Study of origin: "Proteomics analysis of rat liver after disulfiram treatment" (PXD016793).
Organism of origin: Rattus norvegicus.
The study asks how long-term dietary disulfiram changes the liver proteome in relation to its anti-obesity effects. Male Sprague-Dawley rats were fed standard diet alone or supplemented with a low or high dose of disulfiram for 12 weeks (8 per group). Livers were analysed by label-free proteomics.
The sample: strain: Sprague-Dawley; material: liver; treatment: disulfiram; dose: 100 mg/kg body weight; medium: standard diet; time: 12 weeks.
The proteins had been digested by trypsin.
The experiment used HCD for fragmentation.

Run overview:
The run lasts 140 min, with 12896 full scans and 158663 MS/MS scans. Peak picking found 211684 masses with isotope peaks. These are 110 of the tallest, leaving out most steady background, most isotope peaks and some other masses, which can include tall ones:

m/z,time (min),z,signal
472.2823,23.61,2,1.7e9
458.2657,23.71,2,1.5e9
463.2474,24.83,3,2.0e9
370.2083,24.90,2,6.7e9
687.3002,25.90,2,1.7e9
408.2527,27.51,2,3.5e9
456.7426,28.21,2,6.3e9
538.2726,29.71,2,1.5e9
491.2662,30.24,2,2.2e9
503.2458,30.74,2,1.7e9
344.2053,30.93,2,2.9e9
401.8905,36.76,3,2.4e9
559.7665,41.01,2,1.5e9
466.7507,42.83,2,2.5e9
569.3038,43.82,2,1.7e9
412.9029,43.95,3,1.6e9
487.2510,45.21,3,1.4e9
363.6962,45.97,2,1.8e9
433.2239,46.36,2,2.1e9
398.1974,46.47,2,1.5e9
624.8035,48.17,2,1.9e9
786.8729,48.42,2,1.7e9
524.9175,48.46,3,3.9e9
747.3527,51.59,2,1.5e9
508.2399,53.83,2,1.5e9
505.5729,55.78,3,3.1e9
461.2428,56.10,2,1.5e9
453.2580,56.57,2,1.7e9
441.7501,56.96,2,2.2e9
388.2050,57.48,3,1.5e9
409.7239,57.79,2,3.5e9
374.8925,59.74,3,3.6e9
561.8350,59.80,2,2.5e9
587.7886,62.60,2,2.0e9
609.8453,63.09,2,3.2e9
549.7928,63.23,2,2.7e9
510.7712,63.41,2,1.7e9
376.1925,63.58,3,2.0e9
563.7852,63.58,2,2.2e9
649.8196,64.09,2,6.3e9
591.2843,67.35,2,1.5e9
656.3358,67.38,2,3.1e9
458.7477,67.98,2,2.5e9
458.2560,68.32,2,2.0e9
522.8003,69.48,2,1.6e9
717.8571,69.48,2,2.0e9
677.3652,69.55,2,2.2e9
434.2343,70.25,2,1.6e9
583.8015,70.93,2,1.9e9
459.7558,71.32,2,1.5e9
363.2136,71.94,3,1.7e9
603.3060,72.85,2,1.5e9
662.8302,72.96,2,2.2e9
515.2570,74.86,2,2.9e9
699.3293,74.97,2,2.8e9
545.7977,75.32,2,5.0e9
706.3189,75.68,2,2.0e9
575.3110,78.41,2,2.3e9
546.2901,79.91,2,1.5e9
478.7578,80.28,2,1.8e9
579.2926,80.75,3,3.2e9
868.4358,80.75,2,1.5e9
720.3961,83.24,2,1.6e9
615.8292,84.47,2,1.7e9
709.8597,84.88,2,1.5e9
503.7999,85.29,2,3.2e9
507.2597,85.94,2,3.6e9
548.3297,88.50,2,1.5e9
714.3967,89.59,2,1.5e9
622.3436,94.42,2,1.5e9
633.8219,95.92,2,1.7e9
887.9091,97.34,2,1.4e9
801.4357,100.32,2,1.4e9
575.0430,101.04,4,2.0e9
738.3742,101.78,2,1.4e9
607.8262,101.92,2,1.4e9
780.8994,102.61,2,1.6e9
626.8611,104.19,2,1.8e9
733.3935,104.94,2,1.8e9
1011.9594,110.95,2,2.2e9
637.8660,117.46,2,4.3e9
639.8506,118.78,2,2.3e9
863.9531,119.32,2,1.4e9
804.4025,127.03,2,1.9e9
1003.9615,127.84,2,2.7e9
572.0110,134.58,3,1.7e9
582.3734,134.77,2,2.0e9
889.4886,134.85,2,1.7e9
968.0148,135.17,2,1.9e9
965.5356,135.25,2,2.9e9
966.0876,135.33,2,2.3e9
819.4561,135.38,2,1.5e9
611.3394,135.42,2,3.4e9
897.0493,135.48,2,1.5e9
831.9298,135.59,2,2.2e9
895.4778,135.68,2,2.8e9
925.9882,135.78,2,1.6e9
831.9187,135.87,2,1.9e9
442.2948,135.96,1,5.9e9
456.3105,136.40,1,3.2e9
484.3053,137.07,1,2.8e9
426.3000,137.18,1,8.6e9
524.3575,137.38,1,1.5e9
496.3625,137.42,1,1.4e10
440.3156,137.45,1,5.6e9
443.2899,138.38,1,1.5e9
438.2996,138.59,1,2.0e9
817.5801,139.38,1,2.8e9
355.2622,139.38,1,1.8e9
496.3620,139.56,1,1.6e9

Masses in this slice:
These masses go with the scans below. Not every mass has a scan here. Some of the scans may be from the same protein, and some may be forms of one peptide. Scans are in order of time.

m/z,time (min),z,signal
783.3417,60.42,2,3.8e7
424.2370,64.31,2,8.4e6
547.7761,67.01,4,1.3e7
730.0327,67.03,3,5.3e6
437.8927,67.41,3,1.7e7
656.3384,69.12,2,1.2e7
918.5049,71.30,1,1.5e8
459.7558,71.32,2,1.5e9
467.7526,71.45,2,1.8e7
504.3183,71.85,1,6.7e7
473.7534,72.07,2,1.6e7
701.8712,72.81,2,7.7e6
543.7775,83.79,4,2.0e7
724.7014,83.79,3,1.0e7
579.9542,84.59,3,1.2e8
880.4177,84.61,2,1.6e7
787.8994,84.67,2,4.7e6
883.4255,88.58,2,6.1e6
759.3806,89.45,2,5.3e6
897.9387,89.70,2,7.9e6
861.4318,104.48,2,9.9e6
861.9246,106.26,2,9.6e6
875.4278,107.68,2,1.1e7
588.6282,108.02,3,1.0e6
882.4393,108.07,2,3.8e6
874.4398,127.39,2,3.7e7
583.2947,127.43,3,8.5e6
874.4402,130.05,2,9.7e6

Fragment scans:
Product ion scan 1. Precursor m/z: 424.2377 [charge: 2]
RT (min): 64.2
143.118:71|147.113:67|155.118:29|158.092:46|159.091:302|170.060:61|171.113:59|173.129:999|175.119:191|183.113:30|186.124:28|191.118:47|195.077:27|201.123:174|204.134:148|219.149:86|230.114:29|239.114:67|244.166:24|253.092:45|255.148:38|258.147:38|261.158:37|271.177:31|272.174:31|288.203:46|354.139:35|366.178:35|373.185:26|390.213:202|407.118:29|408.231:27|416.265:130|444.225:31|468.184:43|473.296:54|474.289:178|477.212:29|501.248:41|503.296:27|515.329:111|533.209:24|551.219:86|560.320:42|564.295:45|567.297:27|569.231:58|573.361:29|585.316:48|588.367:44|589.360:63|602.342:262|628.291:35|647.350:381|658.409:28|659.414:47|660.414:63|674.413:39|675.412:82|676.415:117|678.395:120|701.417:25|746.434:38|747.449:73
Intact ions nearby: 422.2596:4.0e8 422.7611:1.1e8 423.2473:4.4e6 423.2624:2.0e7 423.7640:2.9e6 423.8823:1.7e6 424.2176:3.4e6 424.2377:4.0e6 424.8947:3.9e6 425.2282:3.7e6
Proposed sequence: TVSGLWGK
Confidence: near certain
Could also be: none in contention
Protein: Hemoglobin subunit beta-2 (P11517) (or a close relative)
Fragment matches: y1+ (147.113) | y2+ (204.134) | y3+ (390.213) | y4+ (503.296) | y5+ (560.320) | y6+ (647.350) | b2+ (201.123) | y2-H2O+ (186.124) | y3-NH3+ (373.185) | b2-H2O+ (183.113) | a2+ (173.129) | int GL-CO (143.118) | int GL (171.113) | int SGL (258.147) | int SGLW (444.225) | imm(W) (159.091)

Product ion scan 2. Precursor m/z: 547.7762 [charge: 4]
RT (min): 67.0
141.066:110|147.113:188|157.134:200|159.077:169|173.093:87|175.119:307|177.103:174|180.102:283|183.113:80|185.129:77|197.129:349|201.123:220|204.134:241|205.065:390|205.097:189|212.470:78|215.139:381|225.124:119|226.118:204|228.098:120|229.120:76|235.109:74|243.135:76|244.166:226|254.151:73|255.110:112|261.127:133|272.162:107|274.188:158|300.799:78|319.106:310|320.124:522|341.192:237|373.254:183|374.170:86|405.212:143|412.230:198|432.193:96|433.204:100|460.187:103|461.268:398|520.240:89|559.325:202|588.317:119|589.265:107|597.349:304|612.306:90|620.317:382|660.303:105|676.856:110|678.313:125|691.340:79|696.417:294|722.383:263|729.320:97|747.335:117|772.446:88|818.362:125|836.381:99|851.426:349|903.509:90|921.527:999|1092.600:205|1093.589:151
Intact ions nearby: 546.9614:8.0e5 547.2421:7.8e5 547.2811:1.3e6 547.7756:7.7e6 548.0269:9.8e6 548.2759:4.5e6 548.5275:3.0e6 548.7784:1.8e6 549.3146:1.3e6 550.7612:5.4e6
Proposed sequence: FGDLSSASAIM(+15.99)GNPQVK(+57.02)AHGK
Confidence: very likely
Could also be: none in contention
Protein: Hemoglobin subunit beta-2 (P11517) (or a close relative)
Fragment matches: y1+ (147.113) | y2+ (204.134) | y3+ (341.192) | y4+ (412.230) | y5+ (597.349) | y6+ (696.417) | y8+ (921.527) | y8++ (461.268) | y10+ (1092.600) | y11++ (620.317) | y12++ (676.856) | b2+ (205.097) | b3+ (320.124) | b4+ (433.204) | b5+ (520.240) | b7+ (678.313) | b9+ (836.381) | y11-CH4SO++ (588.317) | b6-H2O+ (589.265) | b7-H2O+ (660.303) | b8-H2O+ (747.335) | b9-H2O+ (818.362) | a2+ (177.103) | a4+ (405.212) | int SA-H2O (141.066) | int AI-CO (157.134) | int SA (159.077) | int LS-H2O (183.113) | int AI (185.129) | int LS (201.123) | int M(+15.99)G (205.065) | int PQ (226.118) | int DL (229.120) | int SAI-H2O (254.151) | int IM(+15.99) (261.127) | int SAI (272.162) | int M(+15.99)GN (319.106) | int IM(+15.99)GN (432.193)

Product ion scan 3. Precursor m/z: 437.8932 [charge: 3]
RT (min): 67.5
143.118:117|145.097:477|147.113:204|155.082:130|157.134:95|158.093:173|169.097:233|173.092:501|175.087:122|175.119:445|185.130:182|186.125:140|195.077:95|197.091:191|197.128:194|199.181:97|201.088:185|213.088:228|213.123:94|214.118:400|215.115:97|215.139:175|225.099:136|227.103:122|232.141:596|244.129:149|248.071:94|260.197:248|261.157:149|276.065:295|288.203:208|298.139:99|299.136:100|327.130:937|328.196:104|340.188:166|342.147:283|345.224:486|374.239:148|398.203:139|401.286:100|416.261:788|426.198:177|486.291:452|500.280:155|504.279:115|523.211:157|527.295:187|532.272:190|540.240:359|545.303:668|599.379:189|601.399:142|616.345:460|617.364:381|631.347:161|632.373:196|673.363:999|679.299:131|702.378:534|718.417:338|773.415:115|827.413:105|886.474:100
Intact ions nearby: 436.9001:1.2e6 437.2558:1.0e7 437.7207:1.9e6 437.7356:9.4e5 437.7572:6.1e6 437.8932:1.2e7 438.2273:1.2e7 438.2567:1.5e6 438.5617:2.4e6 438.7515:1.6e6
Proposed sequence: (+26.02)-VNADNVGAEALGR
Confidence: long shot
Could also be: none in contention
Protein: Hemoglobin subunit beta-2 (P11517) (or a close relative), if the peptide is right
Fragment matches: y1+ (175.119) | y2+ (232.141) | y3+ (345.224) | y4+ (416.261) | y5+ (545.303) | y6+ (616.345) | y7+ (673.363) | y9+ (886.474) | b4+ (426.198) | b5+ (540.240) | y1-NH3+ (158.093) | y2-NH3+ (215.115) | y3-NH3+ (328.196) | y5-H2O+ (527.295) | b5-NH3+ (523.211) | b7-NH3+ (679.299) | a4+ (398.203)

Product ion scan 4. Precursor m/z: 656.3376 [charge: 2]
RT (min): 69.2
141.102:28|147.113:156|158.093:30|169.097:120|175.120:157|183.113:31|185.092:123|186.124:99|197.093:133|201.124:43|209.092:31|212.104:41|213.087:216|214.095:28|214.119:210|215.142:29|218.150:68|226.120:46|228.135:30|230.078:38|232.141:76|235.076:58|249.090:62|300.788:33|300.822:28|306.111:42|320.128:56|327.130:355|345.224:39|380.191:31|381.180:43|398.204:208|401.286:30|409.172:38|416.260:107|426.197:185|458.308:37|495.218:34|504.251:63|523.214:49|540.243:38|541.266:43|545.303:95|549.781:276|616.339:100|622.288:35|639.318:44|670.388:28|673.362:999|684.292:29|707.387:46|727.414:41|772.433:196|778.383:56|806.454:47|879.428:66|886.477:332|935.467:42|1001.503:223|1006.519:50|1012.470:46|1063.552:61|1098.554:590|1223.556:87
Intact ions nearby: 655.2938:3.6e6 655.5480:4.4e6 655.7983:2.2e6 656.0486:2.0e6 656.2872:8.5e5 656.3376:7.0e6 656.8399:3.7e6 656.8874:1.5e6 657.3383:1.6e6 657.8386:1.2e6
Proposed sequence: no reliable match

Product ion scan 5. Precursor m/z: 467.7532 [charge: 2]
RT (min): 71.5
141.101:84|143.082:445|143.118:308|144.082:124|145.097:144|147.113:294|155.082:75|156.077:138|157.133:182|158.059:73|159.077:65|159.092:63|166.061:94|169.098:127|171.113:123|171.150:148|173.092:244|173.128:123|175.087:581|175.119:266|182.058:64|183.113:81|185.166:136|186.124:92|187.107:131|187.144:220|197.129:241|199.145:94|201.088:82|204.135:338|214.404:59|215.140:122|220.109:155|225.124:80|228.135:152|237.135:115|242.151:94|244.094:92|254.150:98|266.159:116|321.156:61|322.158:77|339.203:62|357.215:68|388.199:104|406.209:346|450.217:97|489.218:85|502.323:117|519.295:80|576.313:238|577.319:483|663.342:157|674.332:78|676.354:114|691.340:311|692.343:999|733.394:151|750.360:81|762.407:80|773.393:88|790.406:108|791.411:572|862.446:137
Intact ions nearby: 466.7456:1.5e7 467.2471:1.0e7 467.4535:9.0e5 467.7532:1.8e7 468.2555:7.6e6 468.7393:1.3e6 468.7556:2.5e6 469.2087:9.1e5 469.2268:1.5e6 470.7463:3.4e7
Proposed sequence: ATVSGLW(+15.99)GK
Confidence: very likely
Could also be: none in contention
Protein: Hemoglobin subunit beta-2 (P11517) (or a close relative)
Fragment matches: y1+ (147.113) | y2+ (204.135) | y3+ (406.209) | y4+ (519.295) | y5+ (576.313) | y6+ (663.342) | y7+ (762.407) | b2+ (173.092) | y2-H2O+ (186.124) | y2-NH3+ (187.107) | y3-H2O+ (388.199) | b2-H2O+ (155.082) | b3-H2O+ (254.150) | a2+ (145.097) | int VSGL (357.215) | imm(W) (159.092)

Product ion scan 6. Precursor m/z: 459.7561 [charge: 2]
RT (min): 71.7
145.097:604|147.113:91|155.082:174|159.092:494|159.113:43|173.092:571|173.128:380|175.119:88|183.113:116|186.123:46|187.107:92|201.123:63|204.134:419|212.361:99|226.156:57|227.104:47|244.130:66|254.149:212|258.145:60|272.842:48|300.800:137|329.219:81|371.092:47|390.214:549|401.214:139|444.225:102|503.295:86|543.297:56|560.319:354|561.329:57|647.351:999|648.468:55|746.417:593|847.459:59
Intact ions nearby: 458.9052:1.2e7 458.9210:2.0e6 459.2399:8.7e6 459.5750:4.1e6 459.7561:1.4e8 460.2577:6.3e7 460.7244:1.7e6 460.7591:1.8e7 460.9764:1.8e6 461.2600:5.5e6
Against scan 5, the neutral mass is about 15.99 Da lighter. Shared peaks include that scan's b2+, y1+ and y2+. Shifted by that mass: scan 5's y3+ to 390.214, y4+ to 503.295, y5+ to 560.319, y6+ to 647.351, y7+ to 746.417.
Proposed sequence: ATVSGLWGK
Confidence: near certain
Could also be: none in contention
Protein: Hemoglobin subunit beta-2 (P11517) (or a close relative)
Fragment matches: y1+ (147.113) | y2+ (204.134) | y3+ (390.214) | y4+ (503.295) | y5+ (560.319) | y6+ (647.351) | y7+ (746.417) | y8+ (847.459) | b2+ (173.092) | y2-H2O+ (186.123) | y2-NH3+ (187.107) | y5-NH3+ (543.297) | b2-H2O+ (155.082) | b3-H2O+ (254.149) | a2+ (145.097) | int TV-CO (173.128) | int TV-H2O (183.113) | int TV (201.123) | int VSG (244.130) | int SGL (258.145) | int SGLW (444.225) | imm(W) (159.092)

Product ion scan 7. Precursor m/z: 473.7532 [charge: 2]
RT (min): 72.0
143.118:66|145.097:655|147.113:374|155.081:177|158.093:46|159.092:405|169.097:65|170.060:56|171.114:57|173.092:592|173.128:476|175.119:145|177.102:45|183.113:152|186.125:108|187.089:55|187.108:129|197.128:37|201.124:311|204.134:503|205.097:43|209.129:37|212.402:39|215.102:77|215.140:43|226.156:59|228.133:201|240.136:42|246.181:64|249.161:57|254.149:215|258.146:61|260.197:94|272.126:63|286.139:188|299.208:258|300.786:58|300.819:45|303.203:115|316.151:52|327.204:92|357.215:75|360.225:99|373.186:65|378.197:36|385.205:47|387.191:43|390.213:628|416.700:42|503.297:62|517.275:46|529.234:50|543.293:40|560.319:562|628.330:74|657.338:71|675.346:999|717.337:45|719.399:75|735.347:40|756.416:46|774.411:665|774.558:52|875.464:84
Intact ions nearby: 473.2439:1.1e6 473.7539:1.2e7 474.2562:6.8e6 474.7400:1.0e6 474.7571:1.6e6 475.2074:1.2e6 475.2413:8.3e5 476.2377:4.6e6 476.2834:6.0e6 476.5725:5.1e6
Relative to scan 6, the neutral mass is about 27.99 Da heavier. Recurring here: that scan's b2+, y1+, y2+, y3+, y4+ and y5+. Shifted by that mass: scan 6's y6+ to 675.346, y7+ to 774.411, y8+ to 875.464.
Proposed sequence: ATVS(+27.99)GLWGK
Confidence: very likely
Could also be: none in contention
Protein: Hemoglobin subunit beta-2 (P11517) (or a close relative)
Fragment matches: y1+ (147.113) | y2+ (204.134) | y3+ (390.213) | y4+ (503.297) | y5+ (560.319) | y6+ (675.346) | y7+ (774.411) | y8+ (875.464) | b2+ (173.092) | b4+ (387.191) | y2-H2O+ (186.125) | y2-NH3+ (187.108) | y3-NH3+ (373.186) | y5-NH3+ (543.293) | y6-H2O+ (657.338) | b2-H2O+ (155.081) | b3-H2O+ (254.149) | a2+ (145.097) | int GL-CO (143.118) | int GL (171.114) | int TV-CO (173.128) | int TV-H2O (183.113) | int TV (201.124) | int VS(+27.99) (215.102) | int VS(+27.99)G (272.126) | int S(+27.99)GL (286.139) | int TVS(+27.99) (316.151) | int VS(+27.99)GL (385.205) | imm(W) (159.092)

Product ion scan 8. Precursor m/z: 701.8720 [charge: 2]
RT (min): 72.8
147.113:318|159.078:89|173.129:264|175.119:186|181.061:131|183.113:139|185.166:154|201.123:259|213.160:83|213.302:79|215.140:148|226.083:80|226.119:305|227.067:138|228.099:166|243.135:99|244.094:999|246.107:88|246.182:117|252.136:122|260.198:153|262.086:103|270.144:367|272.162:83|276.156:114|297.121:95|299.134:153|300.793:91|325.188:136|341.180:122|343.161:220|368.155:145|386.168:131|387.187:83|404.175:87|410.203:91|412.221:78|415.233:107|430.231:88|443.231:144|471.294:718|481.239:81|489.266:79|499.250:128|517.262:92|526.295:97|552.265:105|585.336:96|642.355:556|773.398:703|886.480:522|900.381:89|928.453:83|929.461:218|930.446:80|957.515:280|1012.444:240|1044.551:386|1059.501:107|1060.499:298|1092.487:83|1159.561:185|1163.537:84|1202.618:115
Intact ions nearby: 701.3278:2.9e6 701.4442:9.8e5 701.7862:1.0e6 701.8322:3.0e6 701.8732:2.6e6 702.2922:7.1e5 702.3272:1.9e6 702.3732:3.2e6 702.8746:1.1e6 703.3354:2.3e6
Proposed sequence: LSSASAIMGNPQVK
Confidence: near certain
Could also be: none in contention
Protein: Hemoglobin subunit beta-2 (P11517) (or a close relative)
Fragment matches: y1+ (147.113) | y2+ (246.182) | y4+ (471.294) | y5+ (585.336) | y6+ (642.355) | y7+ (773.398) | y8+ (886.480) | y9+ (957.515) | y10+ (1044.551) | y12+ (1202.618) | b2+ (201.123) | b6+ (517.262) | b2-H2O+ (183.113) | b3-H2O+ (270.144) | b4-H2O+ (341.180) | b6-H2O+ (499.250) | a2+ (173.129) | a6+ (489.266) | int SA (159.078) | int PQ (226.119) | int SSA-H2O (228.099) | int SSA (246.107) | int SAI (272.162) | int PQV (325.188)

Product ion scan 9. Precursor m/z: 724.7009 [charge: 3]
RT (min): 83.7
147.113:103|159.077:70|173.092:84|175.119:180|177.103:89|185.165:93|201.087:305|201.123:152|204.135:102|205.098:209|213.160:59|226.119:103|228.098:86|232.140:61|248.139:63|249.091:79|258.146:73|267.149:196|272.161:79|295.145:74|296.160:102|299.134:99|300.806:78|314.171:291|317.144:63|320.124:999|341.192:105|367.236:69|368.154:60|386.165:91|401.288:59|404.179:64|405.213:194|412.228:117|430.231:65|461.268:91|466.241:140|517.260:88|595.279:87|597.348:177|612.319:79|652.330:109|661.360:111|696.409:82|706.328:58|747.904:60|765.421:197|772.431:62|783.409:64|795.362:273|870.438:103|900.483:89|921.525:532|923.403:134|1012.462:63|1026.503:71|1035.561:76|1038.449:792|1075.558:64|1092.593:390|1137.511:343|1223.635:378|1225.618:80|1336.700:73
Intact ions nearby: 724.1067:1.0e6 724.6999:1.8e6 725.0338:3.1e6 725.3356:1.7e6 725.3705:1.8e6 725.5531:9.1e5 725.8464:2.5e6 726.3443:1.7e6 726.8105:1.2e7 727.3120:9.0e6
Compared with scan 2, the neutral mass is about 15.99 Da lighter. Recurring here: scan 2's y2+, y3+, y4+, y5+, y6+, y8+, y8++ and y10+. Moved by the same mass, divided by the ion's charge: scan 2's y11++ to 612.319.
Proposed sequence: FGDLSSASAIMGNPQVK(+57.02)AHGK
Confidence: very likely
Could also be: none in contention
Protein: Hemoglobin subunit beta-2 (P11517) (or a close relative)
Fragment matches: y1+ (147.113) | y2+ (204.135) | y3+ (341.192) | y4+ (412.228) | y5+ (597.348) | y6+ (696.409) | y8+ (921.525) | y8++ (461.268) | y9+ (1035.561) | y10+ (1092.593) | y11+ (1223.635) | y11++ (612.319) | y12+ (1336.700) | y14++ (747.904) | y15++ (783.409) | y17++ (870.438) | b2+ (205.098) | b3+ (320.124) | b12+ (1137.511) | y10-NH3+ (1075.558) | a2+ (177.103) | int SA (159.077) | int LS (201.123) | int PQ (226.119) | int SAI (272.161) | int SASA (317.144)

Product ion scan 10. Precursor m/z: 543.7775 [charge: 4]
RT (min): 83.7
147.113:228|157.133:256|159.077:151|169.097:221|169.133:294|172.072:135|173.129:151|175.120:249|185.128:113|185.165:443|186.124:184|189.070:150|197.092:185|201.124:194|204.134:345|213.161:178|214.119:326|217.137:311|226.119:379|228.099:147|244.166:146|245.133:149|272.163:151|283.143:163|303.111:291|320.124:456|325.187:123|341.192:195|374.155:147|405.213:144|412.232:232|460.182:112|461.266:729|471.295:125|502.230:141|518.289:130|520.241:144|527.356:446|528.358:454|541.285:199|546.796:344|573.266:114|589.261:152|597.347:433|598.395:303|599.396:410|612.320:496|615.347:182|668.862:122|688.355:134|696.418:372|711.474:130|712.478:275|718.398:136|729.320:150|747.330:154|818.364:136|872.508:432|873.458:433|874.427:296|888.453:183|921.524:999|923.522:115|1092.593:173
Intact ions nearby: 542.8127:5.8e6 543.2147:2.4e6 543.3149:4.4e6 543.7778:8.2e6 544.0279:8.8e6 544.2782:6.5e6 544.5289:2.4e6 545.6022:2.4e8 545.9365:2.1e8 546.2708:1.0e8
The same neutral mass as scan 9, at another charge and at about the same time. Shared peaks include that scan's y3+, y4+, y5+, y6+, y8+, y8++, y10+ and y11++.
Proposed sequence: FGDLSSASAIMGNPQVK(+57.02)AHGK
Confidence: very likely
Could also be: none in contention
Protein: Hemoglobin subunit beta-2 (P11517) (or a close relative)
Fragment matches: y1+ (147.113) | y2+ (204.134) | y3+ (341.192) | y4+ (412.232) | y5+ (597.347) | y6+ (696.418) | y8+ (921.524) | y8++ (461.266) | y9++ (518.289) | y10+ (1092.593) | y10++ (546.796) | y11++ (612.320) | y12++ (668.862) | b3+ (320.124) | b5+ (520.241) | y2-H2O+ (186.124) | b5-H2O+ (502.230) | b6-H2O+ (589.261) | b8-H2O+ (747.330) | b9-H2O+ (818.364) | int SAI (272.163) | int MGN (303.111) | int PQV (325.187) | int PQVK(+57.02)AH (718.398)

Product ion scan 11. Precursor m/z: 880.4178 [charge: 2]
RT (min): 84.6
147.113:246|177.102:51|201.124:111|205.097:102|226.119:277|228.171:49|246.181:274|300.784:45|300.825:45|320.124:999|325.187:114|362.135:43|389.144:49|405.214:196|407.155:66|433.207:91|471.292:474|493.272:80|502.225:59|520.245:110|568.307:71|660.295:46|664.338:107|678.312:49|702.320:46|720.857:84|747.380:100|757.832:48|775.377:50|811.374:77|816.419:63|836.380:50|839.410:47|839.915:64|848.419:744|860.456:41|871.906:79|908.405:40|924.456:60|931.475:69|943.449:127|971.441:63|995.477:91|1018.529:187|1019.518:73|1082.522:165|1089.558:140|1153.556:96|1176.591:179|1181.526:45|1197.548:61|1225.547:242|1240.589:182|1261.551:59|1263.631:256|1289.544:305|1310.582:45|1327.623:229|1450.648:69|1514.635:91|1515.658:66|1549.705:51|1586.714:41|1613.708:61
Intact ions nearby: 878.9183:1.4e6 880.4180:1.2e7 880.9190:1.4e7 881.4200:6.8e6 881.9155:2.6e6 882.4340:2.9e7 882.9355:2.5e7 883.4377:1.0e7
Proposed sequence: unidentified

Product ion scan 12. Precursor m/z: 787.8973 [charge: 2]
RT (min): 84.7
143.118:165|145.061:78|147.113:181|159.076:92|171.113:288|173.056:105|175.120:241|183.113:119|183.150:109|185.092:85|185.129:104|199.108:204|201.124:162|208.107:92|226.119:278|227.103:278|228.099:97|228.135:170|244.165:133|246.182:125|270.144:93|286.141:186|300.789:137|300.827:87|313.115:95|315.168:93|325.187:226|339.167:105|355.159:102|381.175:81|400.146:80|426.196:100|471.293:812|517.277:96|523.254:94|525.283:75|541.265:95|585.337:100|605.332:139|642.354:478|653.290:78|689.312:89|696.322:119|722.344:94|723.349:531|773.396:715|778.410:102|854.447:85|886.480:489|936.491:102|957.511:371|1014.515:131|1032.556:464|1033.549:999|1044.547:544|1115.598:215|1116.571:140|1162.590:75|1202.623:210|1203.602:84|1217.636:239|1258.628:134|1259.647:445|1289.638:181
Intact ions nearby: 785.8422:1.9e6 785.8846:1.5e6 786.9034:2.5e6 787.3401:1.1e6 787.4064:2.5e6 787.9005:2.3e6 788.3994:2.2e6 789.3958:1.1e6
Compared with scan 8, the neutral mass is about 172.05 Da heavier. Recurring here: scan 8's y4+, y5+, y6+, y7+, y8+, y9+, y10+ and y12+. Shifted by that mass: that scan's b6+ to 689.312 (b8+ here).
Proposed sequence: GDLSSASAIMGNPQVK
Confidence: near certain
Could also be: none in contention
Protein: Hemoglobin subunit beta-2 (P11517) (or a close relative)
Fragment matches: y1+ (147.113) | y2+ (246.182) | y4+ (471.293) | y5+ (585.337) | y6+ (642.354) | y7+ (773.396) | y8+ (886.480) | y9+ (957.511) | y10+ (1044.547) | y11+ (1115.598) | y12+ (1202.623) | y13+ (1289.638) | b2+ (173.056) | b3+ (286.141) | b8+ (689.312) | b4-H2O+ (355.159) | a2+ (145.061) | int PQV (325.187)

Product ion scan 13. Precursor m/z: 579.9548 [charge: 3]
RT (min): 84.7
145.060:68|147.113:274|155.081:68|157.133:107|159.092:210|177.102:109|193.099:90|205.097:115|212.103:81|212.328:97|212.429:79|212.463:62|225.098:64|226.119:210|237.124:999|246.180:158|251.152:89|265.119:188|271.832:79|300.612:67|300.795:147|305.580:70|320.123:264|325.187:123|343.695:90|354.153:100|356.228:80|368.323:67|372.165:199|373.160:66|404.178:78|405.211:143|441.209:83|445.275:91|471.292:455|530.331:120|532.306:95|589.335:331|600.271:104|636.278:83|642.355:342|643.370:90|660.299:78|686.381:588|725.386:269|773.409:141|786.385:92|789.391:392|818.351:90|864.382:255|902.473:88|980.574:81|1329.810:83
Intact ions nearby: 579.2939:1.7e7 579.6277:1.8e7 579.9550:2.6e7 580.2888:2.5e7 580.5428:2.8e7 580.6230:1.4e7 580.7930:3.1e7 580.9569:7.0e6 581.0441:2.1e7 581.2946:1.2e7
Compared with scan 2, the neutral mass is about 450.23 Da lighter. The peaks in common include scan 2's b2+, b3+ and y1+. Moved by the same mass: that scan's y6+ to 246.180 (y2+ here), y8+ to 471.292 (y4+ here), y10+ to 642.355 (y6+ here).
Proposed sequence: FGDLSSASAIM(+15.99)GNPQVK
Confidence: near certain
Could also be: none in contention
Protein: Hemoglobin subunit beta-2 (P11517) (or a close relative)
Fragment matches: y1+ (147.113) | y2+ (246.180) | y4+ (471.292) | y6+ (642.355) | y7+ (789.391) | y8+ (902.473) | b2+ (205.097) | b3+ (320.123) | y3-H2O+ (356.228) | b7-H2O+ (660.299) | a2+ (177.102) | int PQV (325.187)
Further peaks fit a co-eluting peptide: TYFSHIDVSPGSAQVK (3+, m/z 579.29): b2+ (265.119) | y4+ (445.275) | y5+ (532.306) | b5+ (636.278) | y7+ (686.381) | y8+ (773.409) | b7+ (864.382)

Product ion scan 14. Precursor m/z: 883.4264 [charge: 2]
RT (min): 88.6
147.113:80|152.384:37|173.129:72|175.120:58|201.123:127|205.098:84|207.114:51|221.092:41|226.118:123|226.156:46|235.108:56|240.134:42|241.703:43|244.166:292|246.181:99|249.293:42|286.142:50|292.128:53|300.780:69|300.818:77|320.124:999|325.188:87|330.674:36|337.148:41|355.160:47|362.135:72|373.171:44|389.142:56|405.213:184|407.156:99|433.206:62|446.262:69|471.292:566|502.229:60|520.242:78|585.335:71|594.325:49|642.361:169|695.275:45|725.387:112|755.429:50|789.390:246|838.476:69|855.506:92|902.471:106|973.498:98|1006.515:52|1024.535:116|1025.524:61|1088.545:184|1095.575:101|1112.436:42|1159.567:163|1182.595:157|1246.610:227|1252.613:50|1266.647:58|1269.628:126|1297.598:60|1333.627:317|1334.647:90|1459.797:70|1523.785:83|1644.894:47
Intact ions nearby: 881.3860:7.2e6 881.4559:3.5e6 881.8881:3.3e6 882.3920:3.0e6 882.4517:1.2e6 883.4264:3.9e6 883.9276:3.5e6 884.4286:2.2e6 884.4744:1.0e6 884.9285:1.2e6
Compared with scan 13, the neutral mass is about 28.00 Da heavier. Recurring here: that scan's b2+, b3+, y1+, y2+, y4+, y6+, y7+ and y8+.
Proposed sequence: FGDLSSAS(+27.99)AIM(+15.99)GNPQVK
Confidence: very likely
Could also be: none in contention
Protein: Hemoglobin subunit beta-2 (P11517) (or a close relative)
Fragment matches: y1+ (147.113) | y2+ (246.181) | y4+ (471.292) | y5+ (585.335) | y6+ (642.361) | y7+ (789.390) | y8+ (902.471) | y9+ (973.498) | y10+ (1088.545) | y11+ (1159.567) | y12+ (1246.610) | y13+ (1333.627) | b2+ (205.098) | b3+ (320.124) | b4+ (433.206) | b5+ (520.242) | y8-CH4SO+ (838.476) | y10-CH4SO+ (1024.535) | y11-CH4SO+ (1095.575) | b5-H2O+ (502.229) | a3+ (292.128) | a4+ (405.213) | int LS-CO (173.129) | int LS (201.123) | int PQ (226.118) | int GDL (286.142) | int PQV (325.188) | int GDLS (373.171)

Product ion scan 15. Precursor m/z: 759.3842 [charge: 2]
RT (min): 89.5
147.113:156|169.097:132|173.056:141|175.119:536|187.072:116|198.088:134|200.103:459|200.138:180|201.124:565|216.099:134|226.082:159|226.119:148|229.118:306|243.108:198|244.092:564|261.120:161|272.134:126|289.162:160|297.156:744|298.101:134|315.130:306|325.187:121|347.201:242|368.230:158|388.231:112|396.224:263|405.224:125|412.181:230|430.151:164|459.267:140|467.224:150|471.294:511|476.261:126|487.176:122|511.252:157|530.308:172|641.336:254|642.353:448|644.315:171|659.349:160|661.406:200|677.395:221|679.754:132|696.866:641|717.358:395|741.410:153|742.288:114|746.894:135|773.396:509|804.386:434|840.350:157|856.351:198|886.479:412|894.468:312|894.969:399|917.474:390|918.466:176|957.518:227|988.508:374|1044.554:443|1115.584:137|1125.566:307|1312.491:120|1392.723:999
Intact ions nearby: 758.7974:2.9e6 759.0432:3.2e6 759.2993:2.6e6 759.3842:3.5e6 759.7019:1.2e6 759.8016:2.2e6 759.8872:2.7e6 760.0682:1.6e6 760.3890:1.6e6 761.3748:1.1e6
Relative to scan 12, this peptide measures about 57.03 Da lighter. Recurring here: that scan's y1+, y4+, y6+, y7+, y8+, y9+, y10+ and y11+. Moved by the same mass: that scan's b3+ to 229.118 (b2+ here).
Proposed sequence: DLSSASAIMGNPQVK
Confidence: near certain
Could also be: none in contention
Protein: Hemoglobin subunit beta-2 (P11517) (or a close relative)
Fragment matches: y1+ (147.113) | y4+ (471.294) | y6+ (642.353) | y7+ (773.396) | y8+ (886.479) | y9+ (957.518) | y10+ (1044.554) | y11+ (1115.584) | b2+ (229.118) | a2+ (201.124) | int PQV (325.187)

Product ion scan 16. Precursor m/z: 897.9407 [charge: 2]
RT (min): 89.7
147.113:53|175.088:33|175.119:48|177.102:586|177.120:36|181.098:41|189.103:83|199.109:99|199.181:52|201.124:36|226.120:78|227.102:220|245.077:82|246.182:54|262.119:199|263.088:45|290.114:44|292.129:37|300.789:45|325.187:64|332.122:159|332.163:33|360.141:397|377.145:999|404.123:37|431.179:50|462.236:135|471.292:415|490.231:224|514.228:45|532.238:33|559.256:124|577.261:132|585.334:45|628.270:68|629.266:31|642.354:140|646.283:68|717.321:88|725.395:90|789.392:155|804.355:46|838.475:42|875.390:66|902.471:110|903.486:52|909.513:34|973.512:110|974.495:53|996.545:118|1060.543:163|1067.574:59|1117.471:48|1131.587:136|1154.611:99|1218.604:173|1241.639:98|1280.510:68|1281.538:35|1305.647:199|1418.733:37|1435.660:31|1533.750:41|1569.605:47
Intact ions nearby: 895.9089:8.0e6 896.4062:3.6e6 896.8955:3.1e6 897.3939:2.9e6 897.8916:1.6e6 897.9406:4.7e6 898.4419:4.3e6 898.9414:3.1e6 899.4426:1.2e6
Relative to scan 13, the neutral mass is about 57.02 Da heavier. Recurring here: scan 13's y1+, y2+, y4+, y6+, y7+ and y8+. Moved by the same mass: scan 13's b2+ to 262.119, b3+ to 377.145.
Proposed sequence: (+57.02)-FGDLSSASAIM(+15.99)GNPQVK
Confidence: likely
Could also be: none in contention
Protein: Hemoglobin subunit beta-2 (P11517) (or a close relative), if the peptide is right
Fragment matches: y1+ (147.113) | y2+ (246.182) | y4+ (471.292) | y5+ (585.334) | y6+ (642.354) | y7+ (789.392) | y8+ (902.471) | y9+ (973.512) | y10+ (1060.543) | y11+ (1131.587) | y12+ (1218.604) | y13+ (1305.647) | y14+ (1418.733) | y15+ (1533.750) | b2+ (262.119) | b3+ (377.145) | b4+ (490.231) | b5+ (577.261) | y7-CH4SO+ (725.395) | y8-CH4SO+ (838.475) | y9-CH4SO+ (909.513) | y10-CH4SO+ (996.545) | y12-CH4SO+ (1154.611) | b5-H2O+ (559.256) | b6-H2O+ (646.283) | b7-H2O+ (717.321) | b8-H2O+ (804.355) | b9-H2O+ (875.390) | a1+ (177.102) | a4+ (462.236) | int LS (201.124) | int PQ (226.120) | int PQV (325.187) | int AIM(+15.99) (332.163)

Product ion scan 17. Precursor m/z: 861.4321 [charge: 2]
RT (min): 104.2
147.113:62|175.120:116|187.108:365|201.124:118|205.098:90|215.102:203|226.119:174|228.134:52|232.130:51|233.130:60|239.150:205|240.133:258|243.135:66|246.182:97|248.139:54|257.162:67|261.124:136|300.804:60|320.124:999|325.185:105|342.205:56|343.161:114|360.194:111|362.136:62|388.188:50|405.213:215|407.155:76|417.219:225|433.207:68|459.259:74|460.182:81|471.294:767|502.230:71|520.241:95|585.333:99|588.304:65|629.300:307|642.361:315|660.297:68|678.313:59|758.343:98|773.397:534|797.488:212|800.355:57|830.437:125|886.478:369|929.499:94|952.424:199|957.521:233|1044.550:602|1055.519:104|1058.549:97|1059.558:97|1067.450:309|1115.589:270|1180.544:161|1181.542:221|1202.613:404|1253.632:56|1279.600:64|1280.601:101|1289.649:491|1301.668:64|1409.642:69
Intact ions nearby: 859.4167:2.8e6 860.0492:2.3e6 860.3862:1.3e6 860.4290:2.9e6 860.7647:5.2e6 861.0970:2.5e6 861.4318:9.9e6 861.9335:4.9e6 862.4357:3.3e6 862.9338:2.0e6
Compared with scan 13, the neutral mass is about 15.99 Da lighter. Shared peaks include that scan's b2+, b3+, y1+, y2+, y4+ and y6+. Moved by the same mass: scan 13's y7+ to 773.397, y8+ to 886.478.
Proposed sequence: FGDLSSASAIMGNPQVK
Confidence: near certain
Could also be: none in contention
Protein: Hemoglobin subunit beta-2 (P11517) (or a close relative)
Fragment matches: y1+ (147.113) | y2+ (246.182) | y4+ (471.294) | y5+ (585.333) | y6+ (642.361) | y7+ (773.397) | y8+ (886.478) | y9+ (957.521) | y10+ (1044.550) | y11+ (1115.589) | y12+ (1202.613) | y13+ (1289.649) | b2+ (205.098) | b3+ (320.124) | b4+ (433.207) | b5+ (520.241) | b7+ (678.313) | b5-H2O+ (502.230) | b7-H2O+ (660.297) | a4+ (405.213) | int LS (201.124) | int PQ (226.119) | int QV (228.134) | int PQV (325.185)
Further peaks fit a co-eluting peptide: DVQKPYVVELEVLDGHEPDGGQR (3+, m/z 860.43): y1+ (175.120) | b2+ (215.102) | b3+ (343.161) | y4+ (417.219) | y6+ (629.300) | y7+ (758.343) | b7+ (830.437) | y9+ (952.424) | b9+ (1058.549) | y10+ (1067.450) | y12+ (1279.600)

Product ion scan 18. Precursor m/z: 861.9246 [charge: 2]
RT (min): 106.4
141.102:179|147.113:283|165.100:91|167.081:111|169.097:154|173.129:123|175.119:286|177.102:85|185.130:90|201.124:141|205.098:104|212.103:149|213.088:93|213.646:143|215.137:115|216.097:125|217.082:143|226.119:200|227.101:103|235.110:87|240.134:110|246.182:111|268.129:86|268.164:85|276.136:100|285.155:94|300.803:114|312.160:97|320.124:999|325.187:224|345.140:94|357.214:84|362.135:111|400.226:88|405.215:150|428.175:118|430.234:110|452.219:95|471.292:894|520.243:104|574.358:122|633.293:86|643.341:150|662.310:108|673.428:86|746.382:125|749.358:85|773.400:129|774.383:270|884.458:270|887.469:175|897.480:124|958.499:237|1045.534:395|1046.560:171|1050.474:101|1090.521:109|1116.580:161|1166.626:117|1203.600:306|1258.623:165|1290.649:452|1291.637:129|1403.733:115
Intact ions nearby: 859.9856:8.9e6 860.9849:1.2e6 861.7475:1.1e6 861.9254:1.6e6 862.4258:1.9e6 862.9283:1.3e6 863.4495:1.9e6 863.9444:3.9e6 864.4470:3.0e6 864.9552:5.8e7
Relative to scan 17, this peptide measures about 0.99 Da heavier. Shared peaks include scan 17's b2+, b3+, b5+, y1+, y2+ and y4+. Shifted by that mass: that scan's y6+ to 643.341, y7+ to 774.383, y8+ to 887.469, y9+ to 958.499, y10+ to 1045.534.
Proposed sequence: FGDLSSASAIMGN(+0.98)PQVK
Confidence: near certain
Could also be: none in contention
Protein: Hemoglobin subunit beta-2 (P11517) (or a close relative)
Fragment matches: y1+ (147.113) | y2+ (246.182) | y4+ (471.292) | y6+ (643.341) | y7+ (774.383) | y8+ (887.469) | y9+ (958.499) | y10+ (1045.534) | y11+ (1116.580) | y12+ (1203.600) | y13+ (1290.649) | y14+ (1403.733) | b2+ (205.098) | b3+ (320.124) | b5+ (520.243) | y3-NH3+ (357.214) | a2+ (177.102) | int LS-CO (173.129) | int AI (185.130) | int LS (201.124) | int N(+0.98)P (213.088) | int PQ (226.119) | int PQV (325.187)

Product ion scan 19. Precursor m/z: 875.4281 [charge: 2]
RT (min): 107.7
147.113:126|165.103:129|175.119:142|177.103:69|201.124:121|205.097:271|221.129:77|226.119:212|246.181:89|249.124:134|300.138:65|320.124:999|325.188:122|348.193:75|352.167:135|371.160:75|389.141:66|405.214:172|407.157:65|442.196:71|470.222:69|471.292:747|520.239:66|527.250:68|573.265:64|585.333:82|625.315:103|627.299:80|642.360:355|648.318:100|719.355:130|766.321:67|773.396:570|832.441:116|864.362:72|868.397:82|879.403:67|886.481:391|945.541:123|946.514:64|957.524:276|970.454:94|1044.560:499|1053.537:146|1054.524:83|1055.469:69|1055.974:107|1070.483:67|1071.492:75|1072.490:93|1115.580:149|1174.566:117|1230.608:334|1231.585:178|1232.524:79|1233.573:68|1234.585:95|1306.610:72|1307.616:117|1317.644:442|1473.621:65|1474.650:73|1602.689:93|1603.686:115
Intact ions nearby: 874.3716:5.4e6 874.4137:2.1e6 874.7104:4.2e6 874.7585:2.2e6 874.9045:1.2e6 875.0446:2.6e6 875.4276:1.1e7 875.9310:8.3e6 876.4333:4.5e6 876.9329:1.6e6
Relative to scan 14, this peptide measures about 16.00 Da lighter. Recurring here: scan 14's b2+, b3+, b5+, y1+, y2+, y4+, y5+ and y6+. Moved by the same mass: scan 14's y7+ to 773.396, y8+ to 886.481, y12+ to 1230.608, y13+ to 1317.644.
Proposed sequence: FGDLSS(+27.99)ASAIMGNPQVK
Confidence: very likely
Could also be: none in contention
Protein: Hemoglobin subunit beta-2 (P11517) (or a close relative)
Fragment matches: y1+ (147.113) | y2+ (246.181) | y4+ (471.292) | y5+ (585.333) | y6+ (642.360) | y7+ (773.396) | y8+ (886.481) | y9+ (957.524) | y10+ (1044.560) | y11+ (1115.580) | y12+ (1230.608) | y13+ (1317.644) | b2+ (205.097) | b3+ (320.124) | b5+ (520.239) | b9+ (864.362) | a2+ (177.103) | int LS (201.124) | int PQ (226.119) | int PQV (325.188)

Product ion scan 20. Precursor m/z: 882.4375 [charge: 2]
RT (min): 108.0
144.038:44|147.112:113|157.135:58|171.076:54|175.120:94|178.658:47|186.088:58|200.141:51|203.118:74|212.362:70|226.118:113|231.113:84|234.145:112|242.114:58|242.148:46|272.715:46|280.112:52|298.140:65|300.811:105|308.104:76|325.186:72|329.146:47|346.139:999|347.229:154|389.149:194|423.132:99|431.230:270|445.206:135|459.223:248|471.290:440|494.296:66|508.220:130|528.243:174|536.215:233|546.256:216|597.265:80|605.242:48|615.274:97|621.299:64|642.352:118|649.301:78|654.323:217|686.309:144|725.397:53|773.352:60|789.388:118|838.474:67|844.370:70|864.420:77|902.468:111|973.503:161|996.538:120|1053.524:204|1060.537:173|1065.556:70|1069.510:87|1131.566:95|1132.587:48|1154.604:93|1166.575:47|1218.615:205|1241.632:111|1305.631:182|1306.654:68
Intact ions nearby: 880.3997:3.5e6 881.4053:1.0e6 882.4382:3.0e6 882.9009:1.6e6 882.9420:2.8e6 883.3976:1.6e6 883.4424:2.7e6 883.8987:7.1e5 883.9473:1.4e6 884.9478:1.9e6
Relative to scan 13, this peptide measures about 26.02 Da heavier. Recurring here: that scan's y1+, y4+, y6+, y7+ and y8+. Moved by the same mass: scan 13's b2+ to 231.113, b3+ to 346.139.
Proposed sequence: (+26.02)-FGDLSSASAIM(+15.99)GNPQVK
Confidence: very likely
Could also be: none in contention
Protein: Hemoglobin subunit beta-2 (P11517) (or a close relative)
Fragment matches: y1+ (147.112) | y4+ (471.290) | y6+ (642.352) | y7+ (789.388) | y8+ (902.468) | y9+ (973.503) | y10+ (1060.537) | y11+ (1131.566) | y12+ (1218.615) | y13+ (1305.631) | b2+ (231.113) | b3+ (346.139) | b4+ (459.223) | b5+ (546.256) | y8-CH4SO+ (838.474) | y10-CH4SO+ (996.538) | y12-CH4SO+ (1154.604) | b5-H2O+ (528.243) | b6-H2O+ (615.274) | b7-H2O+ (686.309) | b8-H2O+ (773.352) | b9-H2O+ (844.370) | a2+ (203.118) | int PQ (226.118) | int PQV (325.186)

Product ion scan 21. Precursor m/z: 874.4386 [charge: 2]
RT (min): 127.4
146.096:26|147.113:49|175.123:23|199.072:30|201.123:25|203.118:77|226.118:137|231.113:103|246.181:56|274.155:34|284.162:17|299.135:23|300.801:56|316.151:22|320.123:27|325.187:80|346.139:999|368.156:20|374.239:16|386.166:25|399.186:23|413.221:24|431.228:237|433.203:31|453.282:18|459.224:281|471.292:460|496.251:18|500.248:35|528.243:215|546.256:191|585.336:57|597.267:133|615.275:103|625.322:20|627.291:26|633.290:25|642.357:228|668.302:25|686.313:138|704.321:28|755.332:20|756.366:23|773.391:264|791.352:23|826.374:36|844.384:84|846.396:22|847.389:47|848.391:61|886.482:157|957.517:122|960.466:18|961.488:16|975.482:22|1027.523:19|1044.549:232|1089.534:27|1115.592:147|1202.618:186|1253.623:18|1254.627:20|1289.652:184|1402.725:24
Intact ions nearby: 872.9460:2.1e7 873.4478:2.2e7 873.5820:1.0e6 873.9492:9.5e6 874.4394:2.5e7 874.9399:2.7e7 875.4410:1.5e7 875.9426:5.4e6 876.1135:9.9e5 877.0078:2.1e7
Compared with scan 20, this peptide measures about 16.00 Da lighter. The peaks in common include scan 20's b2+, b3+, b4+, b5+, y1+, y4+ and y6+. Shifted by that mass: that scan's y7+ to 773.391, y8+ to 886.482, y9+ to 957.517, y10+ to 1044.549, y11+ to 1115.592.
Proposed sequence: (+26.02)-FGDLSSASAIMGNPQVK
Confidence: very likely
Could also be: none in contention
Protein: Hemoglobin subunit beta-2 (P11517) (or a close relative)
Fragment matches: y1+ (147.113) | y2+ (246.181) | y3+ (374.239) | y4+ (471.292) | y5+ (585.336) | y6+ (642.357) | y7+ (773.391) | y8+ (886.482) | y9+ (957.517) | y10+ (1044.549) | y11+ (1115.592) | y12+ (1202.618) | y13+ (1289.652) | y14+ (1402.725) | b2+ (231.113) | b3+ (346.139) | b4+ (459.224) | b5+ (546.256) | b6+ (633.290) | b7+ (704.321) | b8+ (791.352) | b10+ (975.482) | y4-H2O+ (453.282) | y7-NH3+ (756.366) | y10-NH3+ (1027.523) | b5-H2O+ (528.243) | b6-H2O+ (615.275) | b7-H2O+ (686.313) | b9-H2O+ (844.384) | a1+ (146.096) | a2+ (203.118) | a4+ (431.228) | int LS (201.123) | int PQ (226.118) | int DLS (316.151) | int PQV (325.187)

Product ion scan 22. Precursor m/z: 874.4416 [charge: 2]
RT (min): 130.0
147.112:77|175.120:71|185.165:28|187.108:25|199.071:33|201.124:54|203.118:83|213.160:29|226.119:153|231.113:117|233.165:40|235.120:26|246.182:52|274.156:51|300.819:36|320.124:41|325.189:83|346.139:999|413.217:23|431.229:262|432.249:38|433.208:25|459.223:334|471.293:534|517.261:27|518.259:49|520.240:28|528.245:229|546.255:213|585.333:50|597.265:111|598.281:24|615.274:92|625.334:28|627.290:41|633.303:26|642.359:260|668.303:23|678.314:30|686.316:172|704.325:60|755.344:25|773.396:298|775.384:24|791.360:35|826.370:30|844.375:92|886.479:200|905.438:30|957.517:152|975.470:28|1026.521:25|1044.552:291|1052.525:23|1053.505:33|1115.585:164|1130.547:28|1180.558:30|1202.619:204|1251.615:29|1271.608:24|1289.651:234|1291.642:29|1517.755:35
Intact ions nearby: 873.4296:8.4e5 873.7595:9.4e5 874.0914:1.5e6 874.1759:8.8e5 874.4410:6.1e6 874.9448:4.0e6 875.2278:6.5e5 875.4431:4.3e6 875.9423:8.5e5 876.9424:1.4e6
The same precursor as scan 21, but 3 min later. The peaks in common include scan 21's y6+, y7+, y8+, y9+, y10+, y11+, y12+ and y13+.
Proposed sequence: (+26.02)-FGDLSSASAIMGNPQVK
Confidence: very likely
Could also be: none in contention
Protein: Hemoglobin subunit beta-2 (P11517) (or a close relative)
Fragment matches: y1+ (147.112) | y2+ (246.182) | y4+ (471.293) | y5+ (585.333) | y6+ (642.359) | y7+ (773.396) | y8+ (886.479) | y9+ (957.517) | y10+ (1044.552) | y11+ (1115.585) | y12+ (1202.619) | y13+ (1289.651) | y15+ (1517.755) | b2+ (231.113) | b3+ (346.139) | b4+ (459.223) | b5+ (546.255) | b7+ (704.325) | b8+ (791.360) | b10+ (975.470) | y6-NH3+ (625.334) | b5-H2O+ (528.245) | b6-H2O+ (615.274) | b7-H2O+ (686.316) | b9-H2O+ (844.375) | a2+ (203.118) | a4+ (431.229) | a5+ (518.259) | int LS (201.124) | int PQ (226.119) | int PQV (325.189)

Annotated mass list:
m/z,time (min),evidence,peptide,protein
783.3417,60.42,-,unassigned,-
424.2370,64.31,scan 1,TVSGLWGK,Hemoglobin subunit beta-2 (P11517) (or a close relative)
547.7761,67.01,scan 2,FGDLSSASAIM(+15.99)GNPQVK(+57.02)AHGK,Hemoglobin subunit beta-2 (P11517) (or a close relative)
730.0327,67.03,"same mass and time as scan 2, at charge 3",FGDLSSASAIM(+15.99)GNPQVK(+57.02)AHGK,Hemoglobin subunit beta-2 (P11517) (or a close relative)
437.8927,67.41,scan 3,(+26.02)-VNADNVGAEALGR (only a guess),"Hemoglobin subunit beta-2 (P11517) (or a close relative), if the peptide is right"
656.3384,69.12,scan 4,unassigned,-
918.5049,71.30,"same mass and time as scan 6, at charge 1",ATVSGLWGK,Hemoglobin subunit beta-2 (P11517) (or a close relative)
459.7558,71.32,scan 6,ATVSGLWGK,Hemoglobin subunit beta-2 (P11517) (or a close relative)
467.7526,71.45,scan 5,ATVSGLW(+15.99)GK,Hemoglobin subunit beta-2 (P11517) (or a close relative)
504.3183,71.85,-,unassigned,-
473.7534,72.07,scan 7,ATVS(+27.99)GLWGK,Hemoglobin subunit beta-2 (P11517) (or a close relative)
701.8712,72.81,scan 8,LSSASAIMGNPQVK,Hemoglobin subunit beta-2 (P11517) (or a close relative)
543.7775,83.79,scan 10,FGDLSSASAIMGNPQVK(+57.02)AHGK,Hemoglobin subunit beta-2 (P11517) (or a close relative)
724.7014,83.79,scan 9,FGDLSSASAIMGNPQVK(+57.02)AHGK,Hemoglobin subunit beta-2 (P11517) (or a close relative)
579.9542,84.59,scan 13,FGDLSSASAIM(+15.99)GNPQVK,Hemoglobin subunit beta-2 (P11517) (or a close relative)
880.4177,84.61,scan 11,unassigned,-
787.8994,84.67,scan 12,GDLSSASAIMGNPQVK,Hemoglobin subunit beta-2 (P11517) (or a close relative)
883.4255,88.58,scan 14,FGDLSSAS(+27.99)AIM(+15.99)GNPQVK,Hemoglobin subunit beta-2 (P11517) (or a close relative)
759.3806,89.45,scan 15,DLSSASAIMGNPQVK,Hemoglobin subunit beta-2 (P11517) (or a close relative)
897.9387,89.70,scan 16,(+57.02)-FGDLSSASAIM(+15.99)GNPQVK (uncertain),"Hemoglobin subunit beta-2 (P11517) (or a close relative), if the peptide is right"
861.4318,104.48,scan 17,FGDLSSASAIMGNPQVK,Hemoglobin subunit beta-2 (P11517) (or a close relative)
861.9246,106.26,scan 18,FGDLSSASAIMGN(+0.98)PQVK,Hemoglobin subunit beta-2 (P11517) (or a close relative)
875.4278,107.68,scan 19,FGDLSS(+27.99)ASAIMGNPQVK,Hemoglobin subunit beta-2 (P11517) (or a close relative)
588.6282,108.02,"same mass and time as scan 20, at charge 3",(+26.02)-FGDLSSASAIM(+15.99)GNPQVK,Hemoglobin subunit beta-2 (P11517) (or a close relative)
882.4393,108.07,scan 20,(+26.02)-FGDLSSASAIM(+15.99)GNPQVK,Hemoglobin subunit beta-2 (P11517) (or a close relative)
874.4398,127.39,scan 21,(+26.02)-FGDLSSASAIMGNPQVK,Hemoglobin subunit beta-2 (P11517) (or a close relative)
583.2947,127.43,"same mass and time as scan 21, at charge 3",(+26.02)-FGDLSSASAIMGNPQVK,Hemoglobin subunit beta-2 (P11517) (or a close relative)
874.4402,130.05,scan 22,(+26.02)-FGDLSSASAIMGNPQVK,Hemoglobin subunit beta-2 (P11517) (or a close relative)

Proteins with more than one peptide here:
- Scans 1, 2, 5, 6, 7, 8, 9, 10, 12, 13, 14, 15, 17, 18, 19, 20, 21 and 22: 7 peptides of Hemoglobin subunit beta-2 (P11517). These scans cover residues 10-18 and 46-66 of its 147 residues. Scans 3 and 16 may belong here too.